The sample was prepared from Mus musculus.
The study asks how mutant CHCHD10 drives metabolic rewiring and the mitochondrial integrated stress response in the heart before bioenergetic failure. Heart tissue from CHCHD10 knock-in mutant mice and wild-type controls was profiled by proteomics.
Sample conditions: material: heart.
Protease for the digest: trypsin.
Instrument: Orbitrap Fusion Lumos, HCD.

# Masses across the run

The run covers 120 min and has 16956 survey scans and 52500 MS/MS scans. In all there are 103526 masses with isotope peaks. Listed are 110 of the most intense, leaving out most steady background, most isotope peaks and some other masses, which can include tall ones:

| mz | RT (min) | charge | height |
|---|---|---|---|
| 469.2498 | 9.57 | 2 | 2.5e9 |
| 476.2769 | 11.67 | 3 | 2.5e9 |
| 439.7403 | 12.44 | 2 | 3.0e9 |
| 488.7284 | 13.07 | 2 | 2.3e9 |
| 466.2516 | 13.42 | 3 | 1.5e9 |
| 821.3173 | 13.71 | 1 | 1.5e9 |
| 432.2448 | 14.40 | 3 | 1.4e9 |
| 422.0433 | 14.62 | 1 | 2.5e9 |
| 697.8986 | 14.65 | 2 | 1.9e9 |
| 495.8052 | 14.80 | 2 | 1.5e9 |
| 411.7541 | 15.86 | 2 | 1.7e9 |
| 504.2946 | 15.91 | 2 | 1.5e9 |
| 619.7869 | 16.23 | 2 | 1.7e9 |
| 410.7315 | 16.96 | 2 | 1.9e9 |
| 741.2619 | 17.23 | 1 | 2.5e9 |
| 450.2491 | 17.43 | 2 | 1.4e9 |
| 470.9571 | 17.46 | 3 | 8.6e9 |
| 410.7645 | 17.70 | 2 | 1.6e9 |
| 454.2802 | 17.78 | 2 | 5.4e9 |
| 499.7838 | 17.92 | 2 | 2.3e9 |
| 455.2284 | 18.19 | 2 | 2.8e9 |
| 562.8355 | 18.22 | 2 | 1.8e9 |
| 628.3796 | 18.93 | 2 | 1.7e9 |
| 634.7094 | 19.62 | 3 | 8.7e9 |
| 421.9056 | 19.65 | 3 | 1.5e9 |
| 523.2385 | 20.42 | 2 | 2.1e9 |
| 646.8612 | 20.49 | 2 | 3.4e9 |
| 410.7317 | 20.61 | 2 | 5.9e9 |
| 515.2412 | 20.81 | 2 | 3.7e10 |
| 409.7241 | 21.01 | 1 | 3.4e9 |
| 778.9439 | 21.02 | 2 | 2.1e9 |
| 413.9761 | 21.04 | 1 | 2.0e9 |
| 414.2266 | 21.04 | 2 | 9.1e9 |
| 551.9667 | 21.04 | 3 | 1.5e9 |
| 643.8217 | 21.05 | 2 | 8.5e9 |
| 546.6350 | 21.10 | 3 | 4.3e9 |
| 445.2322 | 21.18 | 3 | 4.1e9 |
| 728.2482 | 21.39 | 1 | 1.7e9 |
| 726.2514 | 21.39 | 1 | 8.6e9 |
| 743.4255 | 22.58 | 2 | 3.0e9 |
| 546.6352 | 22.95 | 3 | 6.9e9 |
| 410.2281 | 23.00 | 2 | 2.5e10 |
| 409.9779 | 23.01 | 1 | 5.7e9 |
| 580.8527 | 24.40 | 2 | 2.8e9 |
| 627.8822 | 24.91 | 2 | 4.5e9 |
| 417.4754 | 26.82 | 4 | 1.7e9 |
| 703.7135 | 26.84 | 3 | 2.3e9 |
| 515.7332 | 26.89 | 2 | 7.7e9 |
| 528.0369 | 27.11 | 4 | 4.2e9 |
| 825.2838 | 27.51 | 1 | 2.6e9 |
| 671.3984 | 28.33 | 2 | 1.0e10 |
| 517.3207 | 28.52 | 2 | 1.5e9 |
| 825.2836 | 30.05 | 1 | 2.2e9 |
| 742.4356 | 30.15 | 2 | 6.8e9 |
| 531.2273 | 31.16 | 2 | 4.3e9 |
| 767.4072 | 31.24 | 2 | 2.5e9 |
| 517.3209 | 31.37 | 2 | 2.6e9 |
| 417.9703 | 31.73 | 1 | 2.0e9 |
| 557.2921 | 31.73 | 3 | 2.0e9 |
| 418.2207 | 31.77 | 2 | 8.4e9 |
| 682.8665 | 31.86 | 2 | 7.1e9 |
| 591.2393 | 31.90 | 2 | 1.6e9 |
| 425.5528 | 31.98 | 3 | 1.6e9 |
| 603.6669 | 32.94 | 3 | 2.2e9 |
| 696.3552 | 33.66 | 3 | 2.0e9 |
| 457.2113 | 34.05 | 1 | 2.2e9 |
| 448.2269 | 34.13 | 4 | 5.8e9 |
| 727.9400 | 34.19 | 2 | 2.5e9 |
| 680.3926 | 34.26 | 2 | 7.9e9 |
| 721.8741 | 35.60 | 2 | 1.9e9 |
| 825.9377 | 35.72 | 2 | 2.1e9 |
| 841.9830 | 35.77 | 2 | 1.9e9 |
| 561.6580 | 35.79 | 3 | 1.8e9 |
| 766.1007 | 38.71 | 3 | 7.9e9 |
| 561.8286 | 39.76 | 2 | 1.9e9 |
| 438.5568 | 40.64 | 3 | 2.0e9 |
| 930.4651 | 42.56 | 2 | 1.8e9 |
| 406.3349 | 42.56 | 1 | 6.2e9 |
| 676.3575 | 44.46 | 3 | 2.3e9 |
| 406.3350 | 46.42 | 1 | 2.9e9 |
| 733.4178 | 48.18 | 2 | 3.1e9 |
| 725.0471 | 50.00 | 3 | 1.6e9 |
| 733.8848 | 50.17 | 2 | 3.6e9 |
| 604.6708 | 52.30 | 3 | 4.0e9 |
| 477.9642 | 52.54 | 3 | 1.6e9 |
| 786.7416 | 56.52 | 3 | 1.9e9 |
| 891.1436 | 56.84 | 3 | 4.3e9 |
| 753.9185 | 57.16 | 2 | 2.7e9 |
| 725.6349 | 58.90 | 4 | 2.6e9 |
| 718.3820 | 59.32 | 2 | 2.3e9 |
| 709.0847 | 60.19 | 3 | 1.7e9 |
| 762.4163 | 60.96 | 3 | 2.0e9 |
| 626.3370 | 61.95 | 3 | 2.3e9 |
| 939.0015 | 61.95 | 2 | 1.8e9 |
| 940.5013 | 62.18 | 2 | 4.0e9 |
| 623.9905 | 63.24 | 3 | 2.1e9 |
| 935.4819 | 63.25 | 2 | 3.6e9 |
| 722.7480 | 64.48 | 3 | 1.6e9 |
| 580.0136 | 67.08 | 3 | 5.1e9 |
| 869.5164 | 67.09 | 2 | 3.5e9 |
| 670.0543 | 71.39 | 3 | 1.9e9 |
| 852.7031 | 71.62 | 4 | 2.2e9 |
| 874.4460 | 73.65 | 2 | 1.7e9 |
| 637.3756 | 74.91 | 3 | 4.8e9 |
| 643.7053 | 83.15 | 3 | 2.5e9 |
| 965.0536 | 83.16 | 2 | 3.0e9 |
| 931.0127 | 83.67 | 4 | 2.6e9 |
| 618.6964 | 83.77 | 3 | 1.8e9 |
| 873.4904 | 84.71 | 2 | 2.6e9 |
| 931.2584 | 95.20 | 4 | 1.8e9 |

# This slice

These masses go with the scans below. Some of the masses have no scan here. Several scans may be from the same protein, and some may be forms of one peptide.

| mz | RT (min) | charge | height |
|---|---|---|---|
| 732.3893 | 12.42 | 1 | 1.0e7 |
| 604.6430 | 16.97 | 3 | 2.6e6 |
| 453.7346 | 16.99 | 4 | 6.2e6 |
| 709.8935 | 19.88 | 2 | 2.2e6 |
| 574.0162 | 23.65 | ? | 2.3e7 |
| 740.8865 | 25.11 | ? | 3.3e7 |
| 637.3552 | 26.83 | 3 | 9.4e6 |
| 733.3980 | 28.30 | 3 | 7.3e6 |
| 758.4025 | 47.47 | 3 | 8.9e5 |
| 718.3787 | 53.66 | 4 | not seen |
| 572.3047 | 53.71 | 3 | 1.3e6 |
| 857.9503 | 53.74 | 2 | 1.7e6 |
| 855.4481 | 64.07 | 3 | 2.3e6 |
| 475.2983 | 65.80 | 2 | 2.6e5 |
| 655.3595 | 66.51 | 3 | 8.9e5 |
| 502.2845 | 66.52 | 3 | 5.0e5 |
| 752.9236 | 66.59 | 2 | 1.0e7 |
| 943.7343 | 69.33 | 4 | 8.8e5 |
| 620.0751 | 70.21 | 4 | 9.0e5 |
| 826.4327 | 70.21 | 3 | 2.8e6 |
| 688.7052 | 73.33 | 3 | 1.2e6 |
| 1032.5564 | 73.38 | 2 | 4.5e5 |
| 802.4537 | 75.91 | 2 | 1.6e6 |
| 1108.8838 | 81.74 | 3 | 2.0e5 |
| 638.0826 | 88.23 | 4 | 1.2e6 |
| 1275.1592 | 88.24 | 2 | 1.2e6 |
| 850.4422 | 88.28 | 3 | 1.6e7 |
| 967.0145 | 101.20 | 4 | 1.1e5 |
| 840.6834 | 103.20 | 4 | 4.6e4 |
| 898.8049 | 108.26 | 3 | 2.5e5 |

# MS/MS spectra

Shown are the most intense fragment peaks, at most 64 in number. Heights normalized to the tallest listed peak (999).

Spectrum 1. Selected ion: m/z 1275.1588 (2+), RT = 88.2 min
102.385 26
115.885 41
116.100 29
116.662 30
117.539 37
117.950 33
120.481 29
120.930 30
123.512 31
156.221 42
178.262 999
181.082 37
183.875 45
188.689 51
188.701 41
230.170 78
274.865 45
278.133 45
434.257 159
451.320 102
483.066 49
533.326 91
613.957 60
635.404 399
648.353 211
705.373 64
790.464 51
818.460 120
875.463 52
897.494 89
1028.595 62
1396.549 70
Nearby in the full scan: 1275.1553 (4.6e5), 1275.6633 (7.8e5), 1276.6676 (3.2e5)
Fragment ions: 434.257 is b(1) | 451.320 is y(1) | 533.326 is b(2) | 635.404 is y(3) | 648.353 is b(3) | 705.373 is b(4) | 790.464 is a(5) | 818.460 is b(5) | 897.494 is y(5) | 1028.595 is b(7)
Best candidate: [+304.2071]-EVN[+0.9840]GLPIMESNYFDPSK[+304.2071]
Reliability: 0.99
Not ruled out: none
From: NADH dehydrogenase [ubiquinone] 1 beta subcomplex subunit 11, mitochondrial (Ndufb11, O09111)

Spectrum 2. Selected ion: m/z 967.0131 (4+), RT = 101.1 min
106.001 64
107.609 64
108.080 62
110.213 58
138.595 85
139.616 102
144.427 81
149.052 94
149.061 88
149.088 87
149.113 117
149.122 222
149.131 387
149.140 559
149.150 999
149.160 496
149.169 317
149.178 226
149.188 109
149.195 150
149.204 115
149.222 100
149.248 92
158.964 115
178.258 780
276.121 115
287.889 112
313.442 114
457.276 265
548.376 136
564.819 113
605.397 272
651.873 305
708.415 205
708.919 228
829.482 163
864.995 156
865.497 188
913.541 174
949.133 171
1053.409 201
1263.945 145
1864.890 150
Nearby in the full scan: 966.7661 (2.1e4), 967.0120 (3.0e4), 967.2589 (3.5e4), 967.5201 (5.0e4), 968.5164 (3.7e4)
Fragment ions: 457.276 is y(6)++ | 605.397 is y(3) | 651.873 is b(10)++ | 708.415 is b(11)++ | 708.919 is b(11)++ isotope | 829.482 is b(13)++ | 864.995 is b(14)++ | 865.497 is b(14)++ isotope | 913.541 is y(6)
Best candidate: [+304.2071]-RVSGDGALELILEAAVPPDTPEGDEDPPNPGK[+304.2071] with an M+1 precursor
Reliability: 0.60
Not ruled out: none
From: DNL-type zinc finger protein (Dnlz, Q9D113), if the peptide is right

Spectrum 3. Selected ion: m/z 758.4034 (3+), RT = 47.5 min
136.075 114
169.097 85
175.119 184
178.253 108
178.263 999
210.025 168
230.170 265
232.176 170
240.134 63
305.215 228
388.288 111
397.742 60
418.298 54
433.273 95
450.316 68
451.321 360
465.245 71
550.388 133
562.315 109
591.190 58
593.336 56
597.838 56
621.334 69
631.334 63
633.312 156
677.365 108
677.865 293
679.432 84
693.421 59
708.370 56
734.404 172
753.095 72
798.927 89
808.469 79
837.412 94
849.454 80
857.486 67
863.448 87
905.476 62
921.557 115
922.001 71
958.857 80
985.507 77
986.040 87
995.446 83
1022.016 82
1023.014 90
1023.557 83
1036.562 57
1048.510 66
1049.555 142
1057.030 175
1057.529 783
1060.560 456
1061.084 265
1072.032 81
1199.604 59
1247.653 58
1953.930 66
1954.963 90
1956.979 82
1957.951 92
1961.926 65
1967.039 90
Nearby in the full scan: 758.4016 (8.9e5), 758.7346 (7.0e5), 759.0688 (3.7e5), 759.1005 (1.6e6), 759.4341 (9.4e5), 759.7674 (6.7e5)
Fragment ions: 175.119 is y(1) | 305.215 is tag ion | 465.245 is b(1) | 593.336 is a(3) | 597.838 is y(7)++ | 621.334 is b(3) | 633.312 is y(5) | 708.370 is b(4) | 837.412 is b(5) | 849.454 is b(10)++
Best candidate: [+304.2071]-C[+57.0215]GVSELEK[+304.2071]EGLQC[+57.0215]R
Reliability: 0.90
Not ruled out: none
From: Phosphatidylinositol 4-kinase alpha (Pi4ka, E9Q3L2)

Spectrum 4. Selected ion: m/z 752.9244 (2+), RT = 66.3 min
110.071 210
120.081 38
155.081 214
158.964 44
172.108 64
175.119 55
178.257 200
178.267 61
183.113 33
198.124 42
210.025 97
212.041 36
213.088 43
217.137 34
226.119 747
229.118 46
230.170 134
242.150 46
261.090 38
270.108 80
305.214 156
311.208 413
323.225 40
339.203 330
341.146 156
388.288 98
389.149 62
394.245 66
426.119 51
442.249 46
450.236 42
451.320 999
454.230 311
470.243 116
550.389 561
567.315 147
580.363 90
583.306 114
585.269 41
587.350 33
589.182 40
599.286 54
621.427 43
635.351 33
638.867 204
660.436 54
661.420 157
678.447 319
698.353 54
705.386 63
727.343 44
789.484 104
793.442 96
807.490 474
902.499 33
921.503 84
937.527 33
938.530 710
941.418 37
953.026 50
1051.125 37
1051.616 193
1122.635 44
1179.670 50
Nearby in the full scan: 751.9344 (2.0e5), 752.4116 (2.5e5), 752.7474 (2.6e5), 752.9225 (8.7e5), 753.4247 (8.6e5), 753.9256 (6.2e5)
Fragment ions: 155.081 is PG internal | 213.088 is DP internal | 226.119 is PGA internal | 229.118 is b(2) | 242.150 is GAI internal | 261.090 is ME internal | 270.108 is DPG internal | 305.214 is tag ion | 339.203 is PGAI internal | 341.146 is DPGA internal | 389.149 is MEQ internal | 451.320 is y(1) | 454.230 is b(5) | 470.243 is PGAIM internal | 550.389 is y(2) | 567.315 is b(6) | 599.286 is PGAIME internal | 638.867 is y(9)++ | 660.436 is y(3)-H2O | 661.420 is y(3)-NH3 | 678.447 is y(3) | 698.353 is b(7) | 789.484 is y(4)-H2O | 807.490 is y(4) | 921.503 is y(5)-NH3 | 938.530 is y(5) | 1051.616 is y(6) | 1179.670 is y(8)
Best candidate: LDPGAIMEQVK[+304.2071]
Reliability: 0.99
Not ruled out: none
From: Mitochondrial import inner membrane translocase subunit Tim13 (Timm13, P62075)

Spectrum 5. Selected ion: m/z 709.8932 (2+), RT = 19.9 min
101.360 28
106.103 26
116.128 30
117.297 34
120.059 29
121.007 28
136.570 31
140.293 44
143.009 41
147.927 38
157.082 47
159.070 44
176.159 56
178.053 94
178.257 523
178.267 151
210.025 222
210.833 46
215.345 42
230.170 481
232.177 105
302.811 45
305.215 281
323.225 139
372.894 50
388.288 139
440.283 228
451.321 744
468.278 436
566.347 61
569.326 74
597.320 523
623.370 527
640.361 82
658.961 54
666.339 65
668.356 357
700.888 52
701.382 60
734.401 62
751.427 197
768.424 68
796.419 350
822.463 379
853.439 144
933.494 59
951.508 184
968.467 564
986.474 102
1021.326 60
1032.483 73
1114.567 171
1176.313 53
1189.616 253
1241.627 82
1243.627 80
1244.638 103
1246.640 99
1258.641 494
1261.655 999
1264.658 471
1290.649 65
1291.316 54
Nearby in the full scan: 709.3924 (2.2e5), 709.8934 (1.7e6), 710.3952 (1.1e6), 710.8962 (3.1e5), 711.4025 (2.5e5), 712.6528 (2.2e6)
Fragment ions: 305.215 is tag ion | 440.283 is a(1) | 451.321 is y(1) | 468.278 is b(1) | 566.347 is y(2) | 569.326 is a(2) | 597.320 is b(2) | 623.370 is y(3) | 640.361 is a(3) | 668.356 is b(3) | 700.888 is precursor-H2O++ | 701.382 is precursor-NH3++ | 734.401 is y(4)-NH3 | 751.427 is y(4) | 768.424 is a(4) | 796.419 is b(4) | 822.463 is y(5) | 853.439 is b(5) | 933.494 is y(6)-H2O | 951.508 is y(6) | 968.467 is b(6)
Best candidate: [+304.2071]-YEAQGDK[+304.2071]
Reliability: 0.99
Not ruled out: none
From: Vacuolar protein sorting-associated protein 4B (Vps4b, P46467)

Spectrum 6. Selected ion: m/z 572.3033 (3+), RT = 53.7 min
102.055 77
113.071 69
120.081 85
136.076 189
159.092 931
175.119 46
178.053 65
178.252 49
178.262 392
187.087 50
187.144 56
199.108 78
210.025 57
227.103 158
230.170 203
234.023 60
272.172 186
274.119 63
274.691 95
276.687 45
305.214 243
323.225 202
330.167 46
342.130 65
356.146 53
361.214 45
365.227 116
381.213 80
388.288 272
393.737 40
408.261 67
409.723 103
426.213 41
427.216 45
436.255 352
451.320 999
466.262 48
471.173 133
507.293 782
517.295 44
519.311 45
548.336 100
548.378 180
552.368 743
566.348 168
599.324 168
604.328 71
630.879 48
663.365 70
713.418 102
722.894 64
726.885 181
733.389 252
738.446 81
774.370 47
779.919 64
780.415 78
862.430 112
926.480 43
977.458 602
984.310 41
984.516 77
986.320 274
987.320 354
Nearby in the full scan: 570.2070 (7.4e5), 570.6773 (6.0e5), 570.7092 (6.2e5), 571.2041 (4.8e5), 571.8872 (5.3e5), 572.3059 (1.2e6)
Fragment ions: 102.055 is immonium E | 159.092 is immonium W | 199.108 is PE-CO internal | 227.103 is PE internal | 276.687 is y(2)++ | 305.214 is tag ion | 356.146 is PEE internal | 361.214 is y(3)-NH3++ | 408.261 is a(1) | 436.255 is b(1) | 451.320 is y(1) | 471.173 is PEED internal | 507.293 is b(2) | 552.368 is y(2) | 733.389 is b(4) | 738.446 is y(3) | 862.430 is b(5) | 977.458 is b(6)
Best candidate: [+304.2071]-MAPEEDWTK[+304.2071]
Reliability: 0.99
Not ruled out: none
From: GDP-fucose protein O-fucosyltransferase 2 (Pofut2, Q8VHI3)

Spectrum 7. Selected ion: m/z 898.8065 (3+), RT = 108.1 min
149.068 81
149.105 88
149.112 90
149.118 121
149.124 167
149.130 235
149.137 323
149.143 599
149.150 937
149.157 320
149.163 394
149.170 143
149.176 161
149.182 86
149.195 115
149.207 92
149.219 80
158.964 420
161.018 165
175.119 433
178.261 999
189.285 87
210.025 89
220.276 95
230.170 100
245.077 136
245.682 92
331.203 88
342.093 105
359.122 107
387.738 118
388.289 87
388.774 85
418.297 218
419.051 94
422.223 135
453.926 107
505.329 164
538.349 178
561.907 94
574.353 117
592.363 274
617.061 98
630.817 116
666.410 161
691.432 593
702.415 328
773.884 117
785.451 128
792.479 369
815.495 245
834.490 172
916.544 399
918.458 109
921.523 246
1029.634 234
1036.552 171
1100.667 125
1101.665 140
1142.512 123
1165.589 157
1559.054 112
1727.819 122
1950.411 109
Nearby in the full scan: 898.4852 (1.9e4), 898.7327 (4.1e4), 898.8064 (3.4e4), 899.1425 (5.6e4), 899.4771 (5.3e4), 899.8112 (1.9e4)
Fragment ions: 175.119 is y(1) | 359.122 is DQD internal | 418.297 is b(1) | 505.329 is b(2) | 574.353 is b(3)-H2O | 592.363 is b(3) | 691.432 is b(4) | 702.415 is y(6) | 792.479 is b(5) | 815.495 is y(7) | 916.544 is y(8) | 921.523 is b(6) | 1029.634 is y(9) | 1036.552 is b(7) | 1100.667 is y(10) | 1101.665 is y(10) isotope | 1165.589 is b(8)
Best candidate: [+304.2071]-LSSVTEDEDQDAALTIVTVLDR
Reliability: 0.99
Not ruled out: none
From: Caveolae-associated protein 4 (Cavin4, A2AMM0)

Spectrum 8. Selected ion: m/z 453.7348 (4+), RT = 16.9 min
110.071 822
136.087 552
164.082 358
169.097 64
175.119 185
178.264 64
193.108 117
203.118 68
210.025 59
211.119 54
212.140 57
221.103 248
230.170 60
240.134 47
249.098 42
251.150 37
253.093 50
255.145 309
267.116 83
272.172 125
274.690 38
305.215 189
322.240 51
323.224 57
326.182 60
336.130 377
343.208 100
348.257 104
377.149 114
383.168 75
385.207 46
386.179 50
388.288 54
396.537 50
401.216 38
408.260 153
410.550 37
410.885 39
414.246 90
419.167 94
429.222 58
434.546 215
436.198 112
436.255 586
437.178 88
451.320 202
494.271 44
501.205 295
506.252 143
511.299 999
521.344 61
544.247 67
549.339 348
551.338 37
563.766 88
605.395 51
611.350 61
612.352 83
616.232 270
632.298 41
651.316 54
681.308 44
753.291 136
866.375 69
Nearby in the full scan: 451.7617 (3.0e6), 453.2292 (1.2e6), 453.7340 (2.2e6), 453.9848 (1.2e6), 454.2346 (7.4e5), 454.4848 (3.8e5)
Fragment ions: 110.071 is immonium H | 169.097 is PA internal | 175.119 is y(1) | 240.134 is PAA internal | 251.150 is LH internal | 253.093 is HD internal | 255.145 is y(2)-NH3 | 272.172 is y(2) | 305.215 is tag ion | 326.182 is y(3)-NH3 | 343.208 is y(3) | 386.179 is DNR internal | 401.216 is b(4)++ | 408.260 is a(1) | 414.246 is y(4) | 434.546 is b(8)+++ | 436.255 is b(1) | 494.271 is y(5)-NH3 | 501.205 is DNRD internal | 506.252 is y(9)++ | 511.299 is y(5) | 521.344 is a(2) | 549.339 is b(2) | 563.766 is y(10)++ | 632.298 is y(11)++ | 651.316 is b(8)++
Best candidate: [+304.2071]-MLHDNRDDPAAPR
Reliability: 0.99
Not ruled out: none
From: PDZ and LIM domain protein 3 (Pdlim3, O70209)

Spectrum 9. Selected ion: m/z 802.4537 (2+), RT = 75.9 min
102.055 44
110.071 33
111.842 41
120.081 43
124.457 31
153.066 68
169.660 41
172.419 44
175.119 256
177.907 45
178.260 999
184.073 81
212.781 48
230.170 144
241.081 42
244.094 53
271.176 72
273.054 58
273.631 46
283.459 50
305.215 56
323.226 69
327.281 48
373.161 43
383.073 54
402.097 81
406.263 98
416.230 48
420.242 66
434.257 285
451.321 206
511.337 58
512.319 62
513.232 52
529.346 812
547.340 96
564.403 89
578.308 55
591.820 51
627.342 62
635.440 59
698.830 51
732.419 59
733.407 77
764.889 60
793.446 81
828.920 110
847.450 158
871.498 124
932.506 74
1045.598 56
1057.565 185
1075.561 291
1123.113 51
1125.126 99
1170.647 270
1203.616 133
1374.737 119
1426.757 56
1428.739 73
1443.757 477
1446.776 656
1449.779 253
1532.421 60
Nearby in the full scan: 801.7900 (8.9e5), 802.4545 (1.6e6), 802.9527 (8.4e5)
Fragment ions: 102.055 is immonium E | 175.119 is y(1) | 271.176 is y(2)-NH3 | 305.215 is tag ion | 406.263 is a(1) | 434.257 is b(1) | 511.337 is y(4)-H2O | 512.319 is y(4)-NH3 | 529.346 is y(4) | 547.340 is b(2) | 627.342 is y(5)-NH3 | 733.407 is b(4) | 793.446 is precursor-H2O++ | 847.450 is b(5) | 871.498 is y(7) | 1057.565 is y(9) | 1075.561 is b(7) | 1170.647 is y(10) | 1203.616 is b(8)
Best candidate: [+304.2071]-ELGENLDQILR
Reliability: 0.99
Not ruled out: none
From: Importin-9 (Ipo9, Q91YE6)

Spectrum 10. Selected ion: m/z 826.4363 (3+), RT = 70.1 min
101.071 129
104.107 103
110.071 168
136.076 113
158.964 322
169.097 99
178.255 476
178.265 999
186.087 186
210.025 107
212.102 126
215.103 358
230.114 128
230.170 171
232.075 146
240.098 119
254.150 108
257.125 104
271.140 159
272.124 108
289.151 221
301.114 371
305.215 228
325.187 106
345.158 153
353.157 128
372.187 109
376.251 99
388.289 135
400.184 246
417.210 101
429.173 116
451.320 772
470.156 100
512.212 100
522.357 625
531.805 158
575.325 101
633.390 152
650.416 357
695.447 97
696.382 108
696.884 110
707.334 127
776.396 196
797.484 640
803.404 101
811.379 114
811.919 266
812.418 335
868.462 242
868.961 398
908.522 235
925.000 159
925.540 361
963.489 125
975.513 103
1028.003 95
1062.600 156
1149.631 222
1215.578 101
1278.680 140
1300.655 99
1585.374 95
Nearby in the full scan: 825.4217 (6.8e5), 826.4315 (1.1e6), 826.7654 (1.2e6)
Fragment ions: 101.071 is immonium Q | 110.071 is immonium H | 186.087 is GQ internal | 212.102 is QT-H2O internal | 215.103 is b(2) | 230.114 is QT internal | 232.075 is AC[+57.0215] internal | 257.125 is QQ internal | 272.124 is b(3) | 301.114 is DGQ internal | 305.215 is tag ion | 345.158 is IAC[+57.0215] internal | 353.157 is SHQ internal | 372.187 is a(4) | 400.184 is b(4) | 429.173 is DGQQ internal | 451.320 is y(1) | 522.357 is y(2) | 531.805 is y(6)++ | 575.325 is y(7)++ | 633.390 is y(3)-NH3 | 650.416 is y(3) | 696.382 is y(9)++ | 696.884 is y(9)++ isotope | 776.396 is y(10)++ | 797.484 is y(4) | 803.404 is y(11)-NH3++ | 811.919 is y(11)++ | 812.418 is y(11)++ isotope | 868.462 is y(12)++ | 868.961 is y(12)++ isotope | 908.522 is y(5)-NH3 | 925.000 is y(13)++ | 925.540 is y(5) | 1062.600 is y(6) | 1149.631 is y(7) | 1278.680 is y(8)
Best candidate: VDGQQTIIAC[+57.0215]IESHQFQAK[+304.2071]
Reliability: 0.99
Not ruled out: none
From: F-actin-capping protein subunit alpha-2 (Capza2, P47754)

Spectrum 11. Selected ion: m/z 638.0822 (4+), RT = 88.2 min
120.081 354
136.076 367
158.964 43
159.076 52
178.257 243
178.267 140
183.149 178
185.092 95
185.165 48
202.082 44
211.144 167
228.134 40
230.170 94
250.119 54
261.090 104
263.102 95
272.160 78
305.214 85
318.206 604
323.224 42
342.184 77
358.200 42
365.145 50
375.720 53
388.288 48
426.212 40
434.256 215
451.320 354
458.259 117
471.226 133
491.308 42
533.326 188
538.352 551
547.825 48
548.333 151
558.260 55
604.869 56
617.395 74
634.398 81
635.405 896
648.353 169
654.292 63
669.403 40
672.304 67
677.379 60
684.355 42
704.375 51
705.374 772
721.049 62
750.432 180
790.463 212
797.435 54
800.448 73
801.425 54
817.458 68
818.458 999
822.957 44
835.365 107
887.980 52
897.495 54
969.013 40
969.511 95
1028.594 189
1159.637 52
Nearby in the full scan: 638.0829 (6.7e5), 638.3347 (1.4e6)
The same neutral mass as scan 1, in a different charge state and at about the same time. The peaks in common include that scan's b(2), b(3), b(4), b(5), b(7), y(1), y(3) and y(5).
Fragment ions: 120.081 is immonium F | 136.076 is immonium Y | 183.149 is LP-CO internal | 185.092 is PS internal | 202.082 is SN internal | 211.144 is LP internal | 261.090 is ME internal | 263.102 is FD internal | 305.214 is tag ion | 318.206 is y(3)++ | 342.184 is PIM internal | 365.145 is SNY internal | 375.720 is y(4)++ | 434.256 is b(1) | 451.320 is y(1) | 471.226 is PIME internal | 533.326 is b(2) | 538.352 is y(2) | 558.260 is PIMES internal | 617.395 is y(3)-H2O | 635.405 is y(3) | 648.353 is b(3) | 672.304 is PIMESN internal | 677.379 is a(4) | 705.374 is b(4) | 750.432 is y(4) | 790.463 is a(5) | 800.448 is b(5)-H2O | 801.425 is b(5)-NH3 | 818.458 is b(5) | 897.495 is y(5) | 1028.594 is b(7) | 1159.637 is b(8)
Best candidate: [+304.2071]-EVN[+0.9840]GLPIMESNYFDPSK[+304.2071]
Reliability: 0.99
Not ruled out: none
From: NADH dehydrogenase [ubiquinone] 1 beta subcomplex subunit 11, mitochondrial (Ndufb11, O09111)

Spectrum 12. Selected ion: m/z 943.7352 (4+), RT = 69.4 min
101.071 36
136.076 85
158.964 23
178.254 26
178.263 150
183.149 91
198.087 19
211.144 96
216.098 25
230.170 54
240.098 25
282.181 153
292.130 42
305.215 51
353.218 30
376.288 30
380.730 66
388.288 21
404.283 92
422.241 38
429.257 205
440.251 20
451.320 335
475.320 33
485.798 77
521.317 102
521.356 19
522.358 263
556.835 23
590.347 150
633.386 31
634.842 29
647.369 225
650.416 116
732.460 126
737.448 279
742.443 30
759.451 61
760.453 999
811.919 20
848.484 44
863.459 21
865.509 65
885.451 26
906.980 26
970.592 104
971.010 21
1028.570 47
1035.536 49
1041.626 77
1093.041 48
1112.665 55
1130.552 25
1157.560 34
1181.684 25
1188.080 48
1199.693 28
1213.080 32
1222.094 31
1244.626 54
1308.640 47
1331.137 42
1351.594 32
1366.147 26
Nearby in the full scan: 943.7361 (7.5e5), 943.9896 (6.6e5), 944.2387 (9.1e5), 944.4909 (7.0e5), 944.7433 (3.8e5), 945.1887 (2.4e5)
Fragment ions: 101.071 is immonium Q | 136.076 is immonium Y | 183.149 is LP-CO internal | 198.087 is QS-H2O internal | 211.144 is LP internal | 216.098 is QS internal | 282.181 is PLA internal | 292.130 is QY internal | 305.215 is tag ion | 353.218 is PLAA internal | 376.288 is a(1) | 404.283 is b(1) | 440.251 is PLAAS internal | 451.320 is y(1) | 475.320 is b(2) | 522.358 is y(2) | 590.347 is b(3) | 633.386 is y(3)-NH3 | 647.369 is b(4) | 650.416 is y(3) | 732.460 is a(5) | 737.448 is y(4) | 742.443 is b(5)-H2O | 760.453 is b(5) | 848.484 is y(5)-NH3 | 863.459 is y(12)++ | 865.509 is y(5) | 906.980 is y(13)++ | 970.592 is b(7) | 971.010 is y(14)++ | 1028.570 is y(6) | 1035.536 is y(15)++ | 1041.626 is b(8) | 1093.041 is y(16)++ | 1112.665 is b(9) | 1157.560 is y(17)++ | 1181.684 is b(10)-H2O | 1188.080 is b(20)++ | 1199.693 is b(10) | 1213.080 is y(18)-NH3++ | 1244.626 is b(21)++ | 1308.640 is b(22)++ | 1366.147 is y(21)++
Best candidate: [+304.2071]-VADGLPLAASMQEDEQSGRDLQQYQSQAK[+304.2071]
Reliability: 0.99
Not ruled out: none
From: Vesicle-trafficking protein SEC22b (Sec22b, O08547)

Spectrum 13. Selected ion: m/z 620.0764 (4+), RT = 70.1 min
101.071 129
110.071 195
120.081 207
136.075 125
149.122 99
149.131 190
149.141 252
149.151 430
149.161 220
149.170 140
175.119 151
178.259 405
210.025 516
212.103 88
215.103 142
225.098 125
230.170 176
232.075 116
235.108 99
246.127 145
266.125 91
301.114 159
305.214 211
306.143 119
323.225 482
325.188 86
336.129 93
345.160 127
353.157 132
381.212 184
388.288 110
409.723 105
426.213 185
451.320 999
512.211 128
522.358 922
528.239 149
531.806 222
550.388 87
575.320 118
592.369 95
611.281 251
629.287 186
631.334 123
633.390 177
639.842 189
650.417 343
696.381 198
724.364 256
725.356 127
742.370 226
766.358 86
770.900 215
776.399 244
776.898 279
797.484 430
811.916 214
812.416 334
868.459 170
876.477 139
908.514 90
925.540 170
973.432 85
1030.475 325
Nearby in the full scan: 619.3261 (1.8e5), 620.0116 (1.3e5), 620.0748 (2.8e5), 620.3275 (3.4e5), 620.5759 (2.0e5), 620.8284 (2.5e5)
Same neutral mass as scan 10, in a different charge state and at about the same time. Shared peaks include that scan's y(4), y(5), y(6)++, y(7)++, y(9)++, y(10)++, y(11)++ and y(12)++.
Fragment ions: 101.071 is immonium Q | 110.071 is immonium H | 120.081 is immonium F | 215.103 is b(2) | 225.098 is SH internal | 232.075 is AC[+57.0215] internal | 266.125 is HQ internal | 301.114 is DGQ internal | 305.214 is tag ion | 345.160 is IAC[+57.0215] internal | 353.157 is SHQ internal | 451.320 is y(1) | 522.358 is y(2) | 528.239 is b(5) | 531.806 is y(6)++ | 575.320 is y(7)++ | 611.281 is b(6)-H2O | 629.287 is b(6) | 631.334 is y(8)-NH3++ | 633.390 is y(3)-NH3 | 639.842 is y(8)++ | 650.417 is y(3) | 696.381 is y(9)++ | 724.364 is b(7)-H2O | 742.370 is b(7) | 776.399 is y(10)++ | 776.898 is y(10)++ isotope | 797.484 is y(4) | 811.916 is y(11)++ | 812.416 is y(11)++ isotope | 868.459 is y(12)++ | 908.514 is y(5)-NH3 | 925.540 is y(5)
Best candidate: VDGQQTIIAC[+57.0215]IESHQFQAK[+304.2071]
Reliability: 0.99
Not ruled out: none
From: F-actin-capping protein subunit alpha-2 (Capza2, P47754)

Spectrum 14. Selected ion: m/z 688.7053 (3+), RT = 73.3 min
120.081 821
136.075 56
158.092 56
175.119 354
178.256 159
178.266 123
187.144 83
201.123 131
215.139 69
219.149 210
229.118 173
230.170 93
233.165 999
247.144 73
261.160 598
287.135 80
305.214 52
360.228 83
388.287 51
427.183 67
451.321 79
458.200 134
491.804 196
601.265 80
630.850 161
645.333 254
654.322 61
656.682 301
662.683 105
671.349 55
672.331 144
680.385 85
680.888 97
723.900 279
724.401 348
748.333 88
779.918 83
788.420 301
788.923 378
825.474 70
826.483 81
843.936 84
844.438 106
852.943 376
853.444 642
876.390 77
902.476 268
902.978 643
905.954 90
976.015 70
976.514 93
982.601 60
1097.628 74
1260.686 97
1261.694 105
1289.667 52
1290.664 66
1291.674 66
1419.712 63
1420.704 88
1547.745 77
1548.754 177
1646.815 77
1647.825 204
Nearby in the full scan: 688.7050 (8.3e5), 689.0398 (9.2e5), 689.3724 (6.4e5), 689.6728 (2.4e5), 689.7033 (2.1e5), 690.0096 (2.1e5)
Fragment ions: 120.081 is immonium F | 136.075 is immonium Y | 158.092 is y(1)-NH3 | 175.119 is y(1) | 201.123 is VE-CO internal | 219.149 is FV-CO internal | 229.118 is VE internal | 233.165 is a(2) | 247.144 is FV internal | 261.160 is b(2) | 305.214 is tag ion | 360.228 is b(3) | 491.804 is y(5)++ | 630.850 is y(7)++ | 680.385 is y(8)++ | 680.888 is y(8)++ isotope | 723.900 is y(9)++ | 724.401 is y(9)++ isotope | 788.420 is y(10)++ | 788.923 is y(10)++ isotope | 843.936 is y(11)-H2O++ | 844.438 is y(11)-H2O++ isotope | 852.943 is y(11)++ | 853.444 is y(11)++ isotope | 902.476 is y(12)++ | 976.015 is y(13)++ | 976.514 is y(13)++ isotope | 982.601 is y(5) | 1097.628 is y(6) | 1260.686 is y(7) | 1261.694 is y(7) isotope
Best candidate: IFVEESVYDEFVK[+304.2071]R
Reliability: 0.99
Not ruled out: none
From: Aldehyde dehydrogenase 1A1 (Aldh1a1, P24549)

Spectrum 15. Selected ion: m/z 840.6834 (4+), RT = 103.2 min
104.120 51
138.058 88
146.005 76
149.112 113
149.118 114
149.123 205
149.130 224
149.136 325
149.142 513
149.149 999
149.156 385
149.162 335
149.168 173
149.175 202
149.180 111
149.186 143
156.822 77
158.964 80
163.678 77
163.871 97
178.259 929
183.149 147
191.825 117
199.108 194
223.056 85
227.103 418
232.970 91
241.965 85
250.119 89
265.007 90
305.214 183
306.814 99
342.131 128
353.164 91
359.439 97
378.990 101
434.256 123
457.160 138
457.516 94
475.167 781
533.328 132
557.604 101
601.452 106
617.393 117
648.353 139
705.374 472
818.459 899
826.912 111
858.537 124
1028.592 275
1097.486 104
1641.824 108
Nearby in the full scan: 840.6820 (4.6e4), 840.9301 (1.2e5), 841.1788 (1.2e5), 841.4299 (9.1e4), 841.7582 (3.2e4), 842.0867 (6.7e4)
Compared with scan 1, this peptide measures about 810.40 Da heavier. Shared peaks include scan 1's b(1), b(2), b(3), b(4), b(5) and b(7).
Fragment ions: 305.214 is tag ion | 342.131 is PED internal | 434.256 is b(1) | 457.160 is y(4)-H2O | 475.167 is y(4) | 533.328 is b(2) | 617.393 is PSK[+304.2071] internal | 648.353 is b(3) | 705.374 is b(4) | 818.459 is b(5) | 858.537 is PSK[+304.2071]IQ internal | 1028.592 is b(7)
Best candidate: [+304.2071]-EVN[+0.9840]GLPIMESNYFDPSK[+304.2071]IQLPEDD
Reliability: 0.90
Not ruled out: none
From: NADH dehydrogenase [ubiquinone] 1 beta subcomplex subunit 11, mitochondrial (Ndufb11, O09111)

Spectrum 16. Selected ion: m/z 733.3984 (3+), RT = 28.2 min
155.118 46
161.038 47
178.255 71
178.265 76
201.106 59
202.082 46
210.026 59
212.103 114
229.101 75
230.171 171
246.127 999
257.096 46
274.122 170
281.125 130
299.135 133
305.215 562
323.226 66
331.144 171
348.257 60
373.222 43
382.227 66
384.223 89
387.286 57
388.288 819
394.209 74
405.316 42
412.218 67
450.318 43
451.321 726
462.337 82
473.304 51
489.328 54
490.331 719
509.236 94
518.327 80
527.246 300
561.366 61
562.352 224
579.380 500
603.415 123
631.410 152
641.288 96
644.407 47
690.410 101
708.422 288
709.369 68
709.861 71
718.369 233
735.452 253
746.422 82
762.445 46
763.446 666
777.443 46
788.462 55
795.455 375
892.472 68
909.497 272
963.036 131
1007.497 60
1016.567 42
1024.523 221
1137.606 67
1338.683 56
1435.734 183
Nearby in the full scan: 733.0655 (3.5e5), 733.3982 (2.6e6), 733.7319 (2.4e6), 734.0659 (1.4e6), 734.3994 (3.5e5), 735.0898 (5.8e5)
Fragment ions: 202.082 is NS internal | 212.103 is PGG internal | 246.127 is a(2) | 274.122 is b(2) | 299.135 is PGGS internal | 305.215 is tag ion | 331.144 is b(3) | 373.222 is b(4)-H2O++ | 382.227 is b(4)++ | 412.218 is PGGSL internal | 451.321 is y(1) | 462.337 is GK[+304.2071]-CO internal | 490.331 is GK[+304.2071] internal | 527.246 is PGGSLD internal | 561.366 is y(2)-H2O | 562.352 is y(2)-NH3 | 579.380 is y(2) | 603.415 is IGK[+304.2071] internal | 644.407 is GK[+304.2071]PG internal | 690.410 is y(3)-H2O | 708.422 is y(3) | 709.369 is y(11)-H2O++ | 709.861 is y(11)-NH3++ | 718.369 is y(11)++ | 735.452 is a(4) | 746.422 is b(4)-NH3 | 763.446 is b(4) | 777.443 is y(4)-H2O | 795.455 is y(4) | 892.472 is y(5)-NH3 | 909.497 is y(5) | 963.036 is y(13)++ | 1007.497 is y(6)-NH3 | 1024.523 is y(6) | 1137.606 is y(7) | 1338.683 is y(10) | 1435.734 is y(11)
Best candidate: C[+57.0215]IGK[+304.2071]PGGSLDNSEQK[+304.2071]
Reliability: 0.99
Not ruled out: none
From: Mitochondrial import inner membrane translocase subunit Tim13 (Timm13, P62075)

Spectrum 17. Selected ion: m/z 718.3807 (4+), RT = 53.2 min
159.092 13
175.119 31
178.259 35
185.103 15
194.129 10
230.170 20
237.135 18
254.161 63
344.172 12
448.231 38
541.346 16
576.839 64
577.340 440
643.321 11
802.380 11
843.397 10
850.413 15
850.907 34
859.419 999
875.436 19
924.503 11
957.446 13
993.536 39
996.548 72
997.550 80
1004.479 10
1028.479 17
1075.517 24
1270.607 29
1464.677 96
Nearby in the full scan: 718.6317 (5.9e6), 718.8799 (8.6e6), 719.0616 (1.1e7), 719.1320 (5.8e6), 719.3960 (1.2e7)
Fragment ions: 159.092 is immonium W | 175.119 is y(1) | 254.161 is PR internal | 344.172 is y(2)-NH3 | 448.231 is y(3) | 577.340 is b(5)++ | 643.321 is PRPYE internal | 802.380 is y(13)-NH3++ | 850.413 is y(14)-H2O++ | 850.907 is y(14)-NH3++ | 859.419 is y(14)++ | 875.436 is y(7) | 1004.479 is y(8) | 1075.517 is y(9) | 1464.677 is y(12)
Best candidate: [+304.2071]-K[+304.2071]EATDPRPYEAENAIESWR
Reliability: 0.90
Not ruled out: none
From: F-actin-capping protein subunit alpha-2 (Capza2, P47754)

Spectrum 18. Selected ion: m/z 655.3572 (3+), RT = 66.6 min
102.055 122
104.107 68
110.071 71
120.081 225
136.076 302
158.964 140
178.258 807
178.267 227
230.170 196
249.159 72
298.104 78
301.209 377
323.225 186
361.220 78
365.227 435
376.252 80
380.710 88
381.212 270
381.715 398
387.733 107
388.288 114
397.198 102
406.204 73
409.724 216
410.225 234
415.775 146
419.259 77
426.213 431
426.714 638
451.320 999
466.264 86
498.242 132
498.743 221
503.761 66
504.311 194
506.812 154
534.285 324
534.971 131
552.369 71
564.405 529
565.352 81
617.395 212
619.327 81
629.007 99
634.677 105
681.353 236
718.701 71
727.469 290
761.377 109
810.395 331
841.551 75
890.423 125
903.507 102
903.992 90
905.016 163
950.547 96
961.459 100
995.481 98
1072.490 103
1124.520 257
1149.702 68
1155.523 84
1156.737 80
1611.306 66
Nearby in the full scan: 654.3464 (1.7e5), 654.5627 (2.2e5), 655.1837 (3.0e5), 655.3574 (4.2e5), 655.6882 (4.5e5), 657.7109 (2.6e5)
Fragment ions: 102.055 is immonium E | 120.081 is immonium F | 136.076 is immonium Y | 419.259 is b(1) | 451.320 is y(1) | 534.285 is b(2) | 564.405 is y(2) | 681.353 is b(3) | 727.469 is y(3) | 810.395 is b(4) | 995.481 is b(6) | 1124.520 is b(7)
Best candidate: [+304.2071]-NDFEQGELYLK[+304.2071]
Reliability: 0.99
Not ruled out: none
From: Serine beta-lactamase-like protein LACTB, mitochondrial (Lactb, Q9EP89)

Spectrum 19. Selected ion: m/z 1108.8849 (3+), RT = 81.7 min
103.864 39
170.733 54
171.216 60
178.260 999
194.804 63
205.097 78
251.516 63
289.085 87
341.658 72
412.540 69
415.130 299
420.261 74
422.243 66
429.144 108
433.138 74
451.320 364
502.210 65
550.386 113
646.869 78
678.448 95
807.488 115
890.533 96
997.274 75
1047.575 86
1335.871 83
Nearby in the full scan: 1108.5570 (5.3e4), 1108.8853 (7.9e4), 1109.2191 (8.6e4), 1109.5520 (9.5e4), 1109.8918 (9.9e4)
Relative to scan 4, this peptide measures about 1819.80 Da heavier. The peaks in common include scan 4's y(1), y(2), y(3) and y(4).
Fragment ions: 289.085 is b(2) | 415.130 is b(4)-H2O | 433.138 is b(4) | 451.320 is y(1) | 550.386 is y(2) | 646.869 is y(9)++ | 678.448 is y(3) | 807.488 is y(4)
Best candidate: [+42.0106]-MDSGFGSDFGGTGGGK[+304.2071]LDPGAIM[+15.9949]EQVK[+304.2071]
Reliability: 0.90
Not ruled out: none
From: Mitochondrial import inner membrane translocase subunit Tim13 (Timm13, P62075)

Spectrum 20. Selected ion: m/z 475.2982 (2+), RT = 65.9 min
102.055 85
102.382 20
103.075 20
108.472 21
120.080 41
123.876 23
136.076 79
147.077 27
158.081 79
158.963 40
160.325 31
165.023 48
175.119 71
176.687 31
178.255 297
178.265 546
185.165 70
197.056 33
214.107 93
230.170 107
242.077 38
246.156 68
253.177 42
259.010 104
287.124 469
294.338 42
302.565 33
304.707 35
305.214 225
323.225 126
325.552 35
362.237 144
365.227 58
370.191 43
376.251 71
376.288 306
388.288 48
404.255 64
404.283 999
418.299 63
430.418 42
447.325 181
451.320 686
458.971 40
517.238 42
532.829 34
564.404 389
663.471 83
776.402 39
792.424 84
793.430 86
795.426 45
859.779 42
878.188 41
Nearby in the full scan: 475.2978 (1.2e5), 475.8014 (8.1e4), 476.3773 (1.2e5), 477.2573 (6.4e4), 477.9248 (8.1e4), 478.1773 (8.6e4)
Fragment ions: no assignments
Best candidate: unknown

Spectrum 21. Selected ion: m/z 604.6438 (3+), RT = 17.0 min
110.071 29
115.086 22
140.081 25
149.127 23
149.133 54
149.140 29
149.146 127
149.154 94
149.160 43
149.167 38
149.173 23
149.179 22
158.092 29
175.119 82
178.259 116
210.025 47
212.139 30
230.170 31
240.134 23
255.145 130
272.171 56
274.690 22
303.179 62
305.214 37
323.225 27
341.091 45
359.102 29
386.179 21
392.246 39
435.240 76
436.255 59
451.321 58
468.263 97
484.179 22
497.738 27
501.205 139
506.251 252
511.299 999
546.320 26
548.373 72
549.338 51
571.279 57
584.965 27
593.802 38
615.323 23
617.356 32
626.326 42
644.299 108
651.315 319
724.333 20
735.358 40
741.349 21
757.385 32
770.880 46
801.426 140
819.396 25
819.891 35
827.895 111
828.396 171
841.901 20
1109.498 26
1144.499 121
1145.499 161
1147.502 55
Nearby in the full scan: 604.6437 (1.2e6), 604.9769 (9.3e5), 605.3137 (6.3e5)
Same neutral mass as scan 8, at another charge and at about the same time. Recurring here: that scan's b(1), b(2), b(8)++, y(1), y(2), y(5) and y(9)++.
Fragment ions: 110.071 is immonium H | 158.092 is y(1)-NH3 | 175.119 is y(1) | 240.134 is PAA internal | 255.145 is y(2)-NH3 | 272.171 is y(2) | 305.214 is tag ion | 386.179 is DNR internal | 436.255 is b(1) | 497.738 is y(9)-NH3++ | 501.205 is DNRD internal | 506.251 is y(9)++ | 511.299 is y(5) | 549.338 is b(2) | 593.802 is b(7)++ | 626.326 is y(6) | 651.315 is b(8)++ | 735.358 is b(10)++ | 741.349 is y(7) | 770.880 is b(11)++ | 801.426 is b(4) | 1109.498 is y(10)-NH3
Best candidate: [+304.2071]-MLHDNRDDPAAPR
Reliability: 0.99
Not ruled out: none
From: PDZ and LIM domain protein 3 (Pdlim3, O70209)

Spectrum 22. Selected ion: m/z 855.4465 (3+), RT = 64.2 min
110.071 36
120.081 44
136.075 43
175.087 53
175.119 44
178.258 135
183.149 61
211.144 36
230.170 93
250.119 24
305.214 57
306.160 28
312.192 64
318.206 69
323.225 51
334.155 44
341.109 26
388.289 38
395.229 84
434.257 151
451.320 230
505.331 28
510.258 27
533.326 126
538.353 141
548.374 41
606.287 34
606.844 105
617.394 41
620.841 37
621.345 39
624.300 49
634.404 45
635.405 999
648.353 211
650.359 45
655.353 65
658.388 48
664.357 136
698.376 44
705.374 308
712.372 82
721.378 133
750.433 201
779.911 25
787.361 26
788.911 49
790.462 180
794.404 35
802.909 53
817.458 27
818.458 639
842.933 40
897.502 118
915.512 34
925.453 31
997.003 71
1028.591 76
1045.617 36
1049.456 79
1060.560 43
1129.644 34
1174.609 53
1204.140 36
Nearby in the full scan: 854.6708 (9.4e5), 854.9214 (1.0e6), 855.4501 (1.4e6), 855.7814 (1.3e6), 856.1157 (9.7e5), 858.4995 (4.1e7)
Compared with scan 1, this peptide measures about 15.01 Da heavier. Shared peaks include scan 1's b(1), b(2), y(1), y(3) and y(5).
Fragment ions: 120.081 is immonium F | 136.075 is immonium Y | 305.214 is tag ion | 318.206 is y(3)++ | 434.257 is b(1) | 451.320 is y(1) | 505.331 is a(2) | 533.326 is b(2) | 538.353 is y(2) | 617.394 is y(3)-H2O | 635.405 is y(3) | 750.433 is y(4) | 897.502 is y(5) | 1060.560 is y(6) | 1174.609 is y(7)
Best candidate: [+304.2071]-EVNGLPIM[+15.9949]ESNYFDPSK[+304.2071]
Reliability: 0.99
Not ruled out: none
From: NADH dehydrogenase [ubiquinone] 1 beta subcomplex subunit 11, mitochondrial (Ndufb11, O09111)

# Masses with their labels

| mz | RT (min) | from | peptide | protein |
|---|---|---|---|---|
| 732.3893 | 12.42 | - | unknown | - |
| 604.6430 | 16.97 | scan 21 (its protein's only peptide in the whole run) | [+304.2071]-MLHDNRDDPAAPR | Pdlim3 (rests on one peptide) |
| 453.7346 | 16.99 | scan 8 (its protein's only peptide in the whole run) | [+304.2071]-MLHDNRDDPAAPR | Pdlim3 (rests on one peptide) |
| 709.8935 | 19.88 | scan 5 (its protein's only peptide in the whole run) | [+304.2071]-YEAQGDK[+304.2071] | Vps4b (rests on one peptide) |
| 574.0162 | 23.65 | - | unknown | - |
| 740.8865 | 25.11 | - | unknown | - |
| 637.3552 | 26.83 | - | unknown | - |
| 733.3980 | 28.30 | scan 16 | C[+57.0215]IGK[+304.2071]PGGSLDNSEQK[+304.2071] | Timm13 |
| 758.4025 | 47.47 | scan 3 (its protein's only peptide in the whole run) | [+304.2071]-C[+57.0215]GVSELEK[+304.2071]EGLQC[+57.0215]R | Pi4ka (rests on one peptide) |
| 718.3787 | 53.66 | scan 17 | [+304.2071]-K[+304.2071]EATDPRPYEAENAIESWR | Capza2 |
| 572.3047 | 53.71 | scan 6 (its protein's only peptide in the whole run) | [+304.2071]-MAPEEDWTK[+304.2071] | Pofut2 (rests on one peptide) |
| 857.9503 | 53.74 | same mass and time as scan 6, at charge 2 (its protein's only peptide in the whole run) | [+304.2071]-MAPEEDWTK[+304.2071] | Pofut2 (rests on one peptide) |
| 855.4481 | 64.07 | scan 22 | [+304.2071]-EVNGLPIM[+15.9949]ESNYFDPSK[+304.2071] | Ndufb11 |
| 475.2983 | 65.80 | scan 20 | unknown | - |
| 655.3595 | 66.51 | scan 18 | [+304.2071]-NDFEQGELYLK[+304.2071] | Lactb |
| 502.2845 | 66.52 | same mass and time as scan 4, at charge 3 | LDPGAIMEQVK[+304.2071] | Timm13 |
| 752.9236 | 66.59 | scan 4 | LDPGAIMEQVK[+304.2071] | Timm13 |
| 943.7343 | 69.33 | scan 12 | [+304.2071]-VADGLPLAASMQEDEQSGRDLQQYQSQAK[+304.2071] | Sec22b |
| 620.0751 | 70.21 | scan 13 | VDGQQTIIAC[+57.0215]IESHQFQAK[+304.2071] | Capza2 |
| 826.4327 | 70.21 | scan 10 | VDGQQTIIAC[+57.0215]IESHQFQAK[+304.2071] | Capza2 |
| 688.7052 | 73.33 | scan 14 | IFVEESVYDEFVK[+304.2071]R | Aldh1a1 |
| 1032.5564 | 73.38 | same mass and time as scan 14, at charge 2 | IFVEESVYDEFVK[+304.2071]R | Aldh1a1 |
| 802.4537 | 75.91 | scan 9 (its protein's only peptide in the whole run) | [+304.2071]-ELGENLDQILR | Ipo9 (rests on one peptide) |
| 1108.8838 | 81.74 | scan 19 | [+42.0106]-MDSGFGSDFGGTGGGK[+304.2071]LDPGAIM[+15.9949]EQVK[+304.2071] | Timm13 |
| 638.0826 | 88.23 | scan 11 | [+304.2071]-EVN[+0.9840]GLPIMESNYFDPSK[+304.2071] | Ndufb11 |
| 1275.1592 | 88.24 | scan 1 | [+304.2071]-EVN[+0.9840]GLPIMESNYFDPSK[+304.2071] | Ndufb11 |
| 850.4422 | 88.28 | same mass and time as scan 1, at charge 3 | [+304.2071]-EVN[+0.9840]GLPIMESNYFDPSK[+304.2071] | Ndufb11 |
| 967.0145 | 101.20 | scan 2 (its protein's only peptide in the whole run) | [+304.2071]-RVSGDGALELILEAAVPPDTPEGDEDPPNPGK[+304.2071] with an M+1 precursor (uncertain) | Dnlz, if the peptide is right (rests on one peptide) |
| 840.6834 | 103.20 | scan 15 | [+304.2071]-EVN[+0.9840]GLPIMESNYFDPSK[+304.2071]IQLPEDD | Ndufb11 |
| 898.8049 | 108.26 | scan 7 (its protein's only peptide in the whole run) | [+304.2071]-LSSVTEDEDQDAALTIVTVLDR | Cavin4 (rests on one peptide) |

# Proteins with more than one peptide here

- Scans 1, 11, 15 and 22: 2 peptides of NADH dehydrogenase [ubiquinone] 1 beta subcomplex subunit 11, mitochondrial (Ndufb11, O09111). These scans cover residues 128-151 of its 151 residues.
- Scans 4, 16 and 19: 3 peptides of Mitochondrial import inner membrane translocase subunit Tim13 (Timm13, P62075). These scans cover residues 1-27 and 50-64 of its 95 residues.
- Scans 10, 13 and 17: 2 peptides of F-actin-capping protein subunit alpha-2 (Capza2, P47754). These scans cover residues 103-121 and 148-166 of its 286 residues.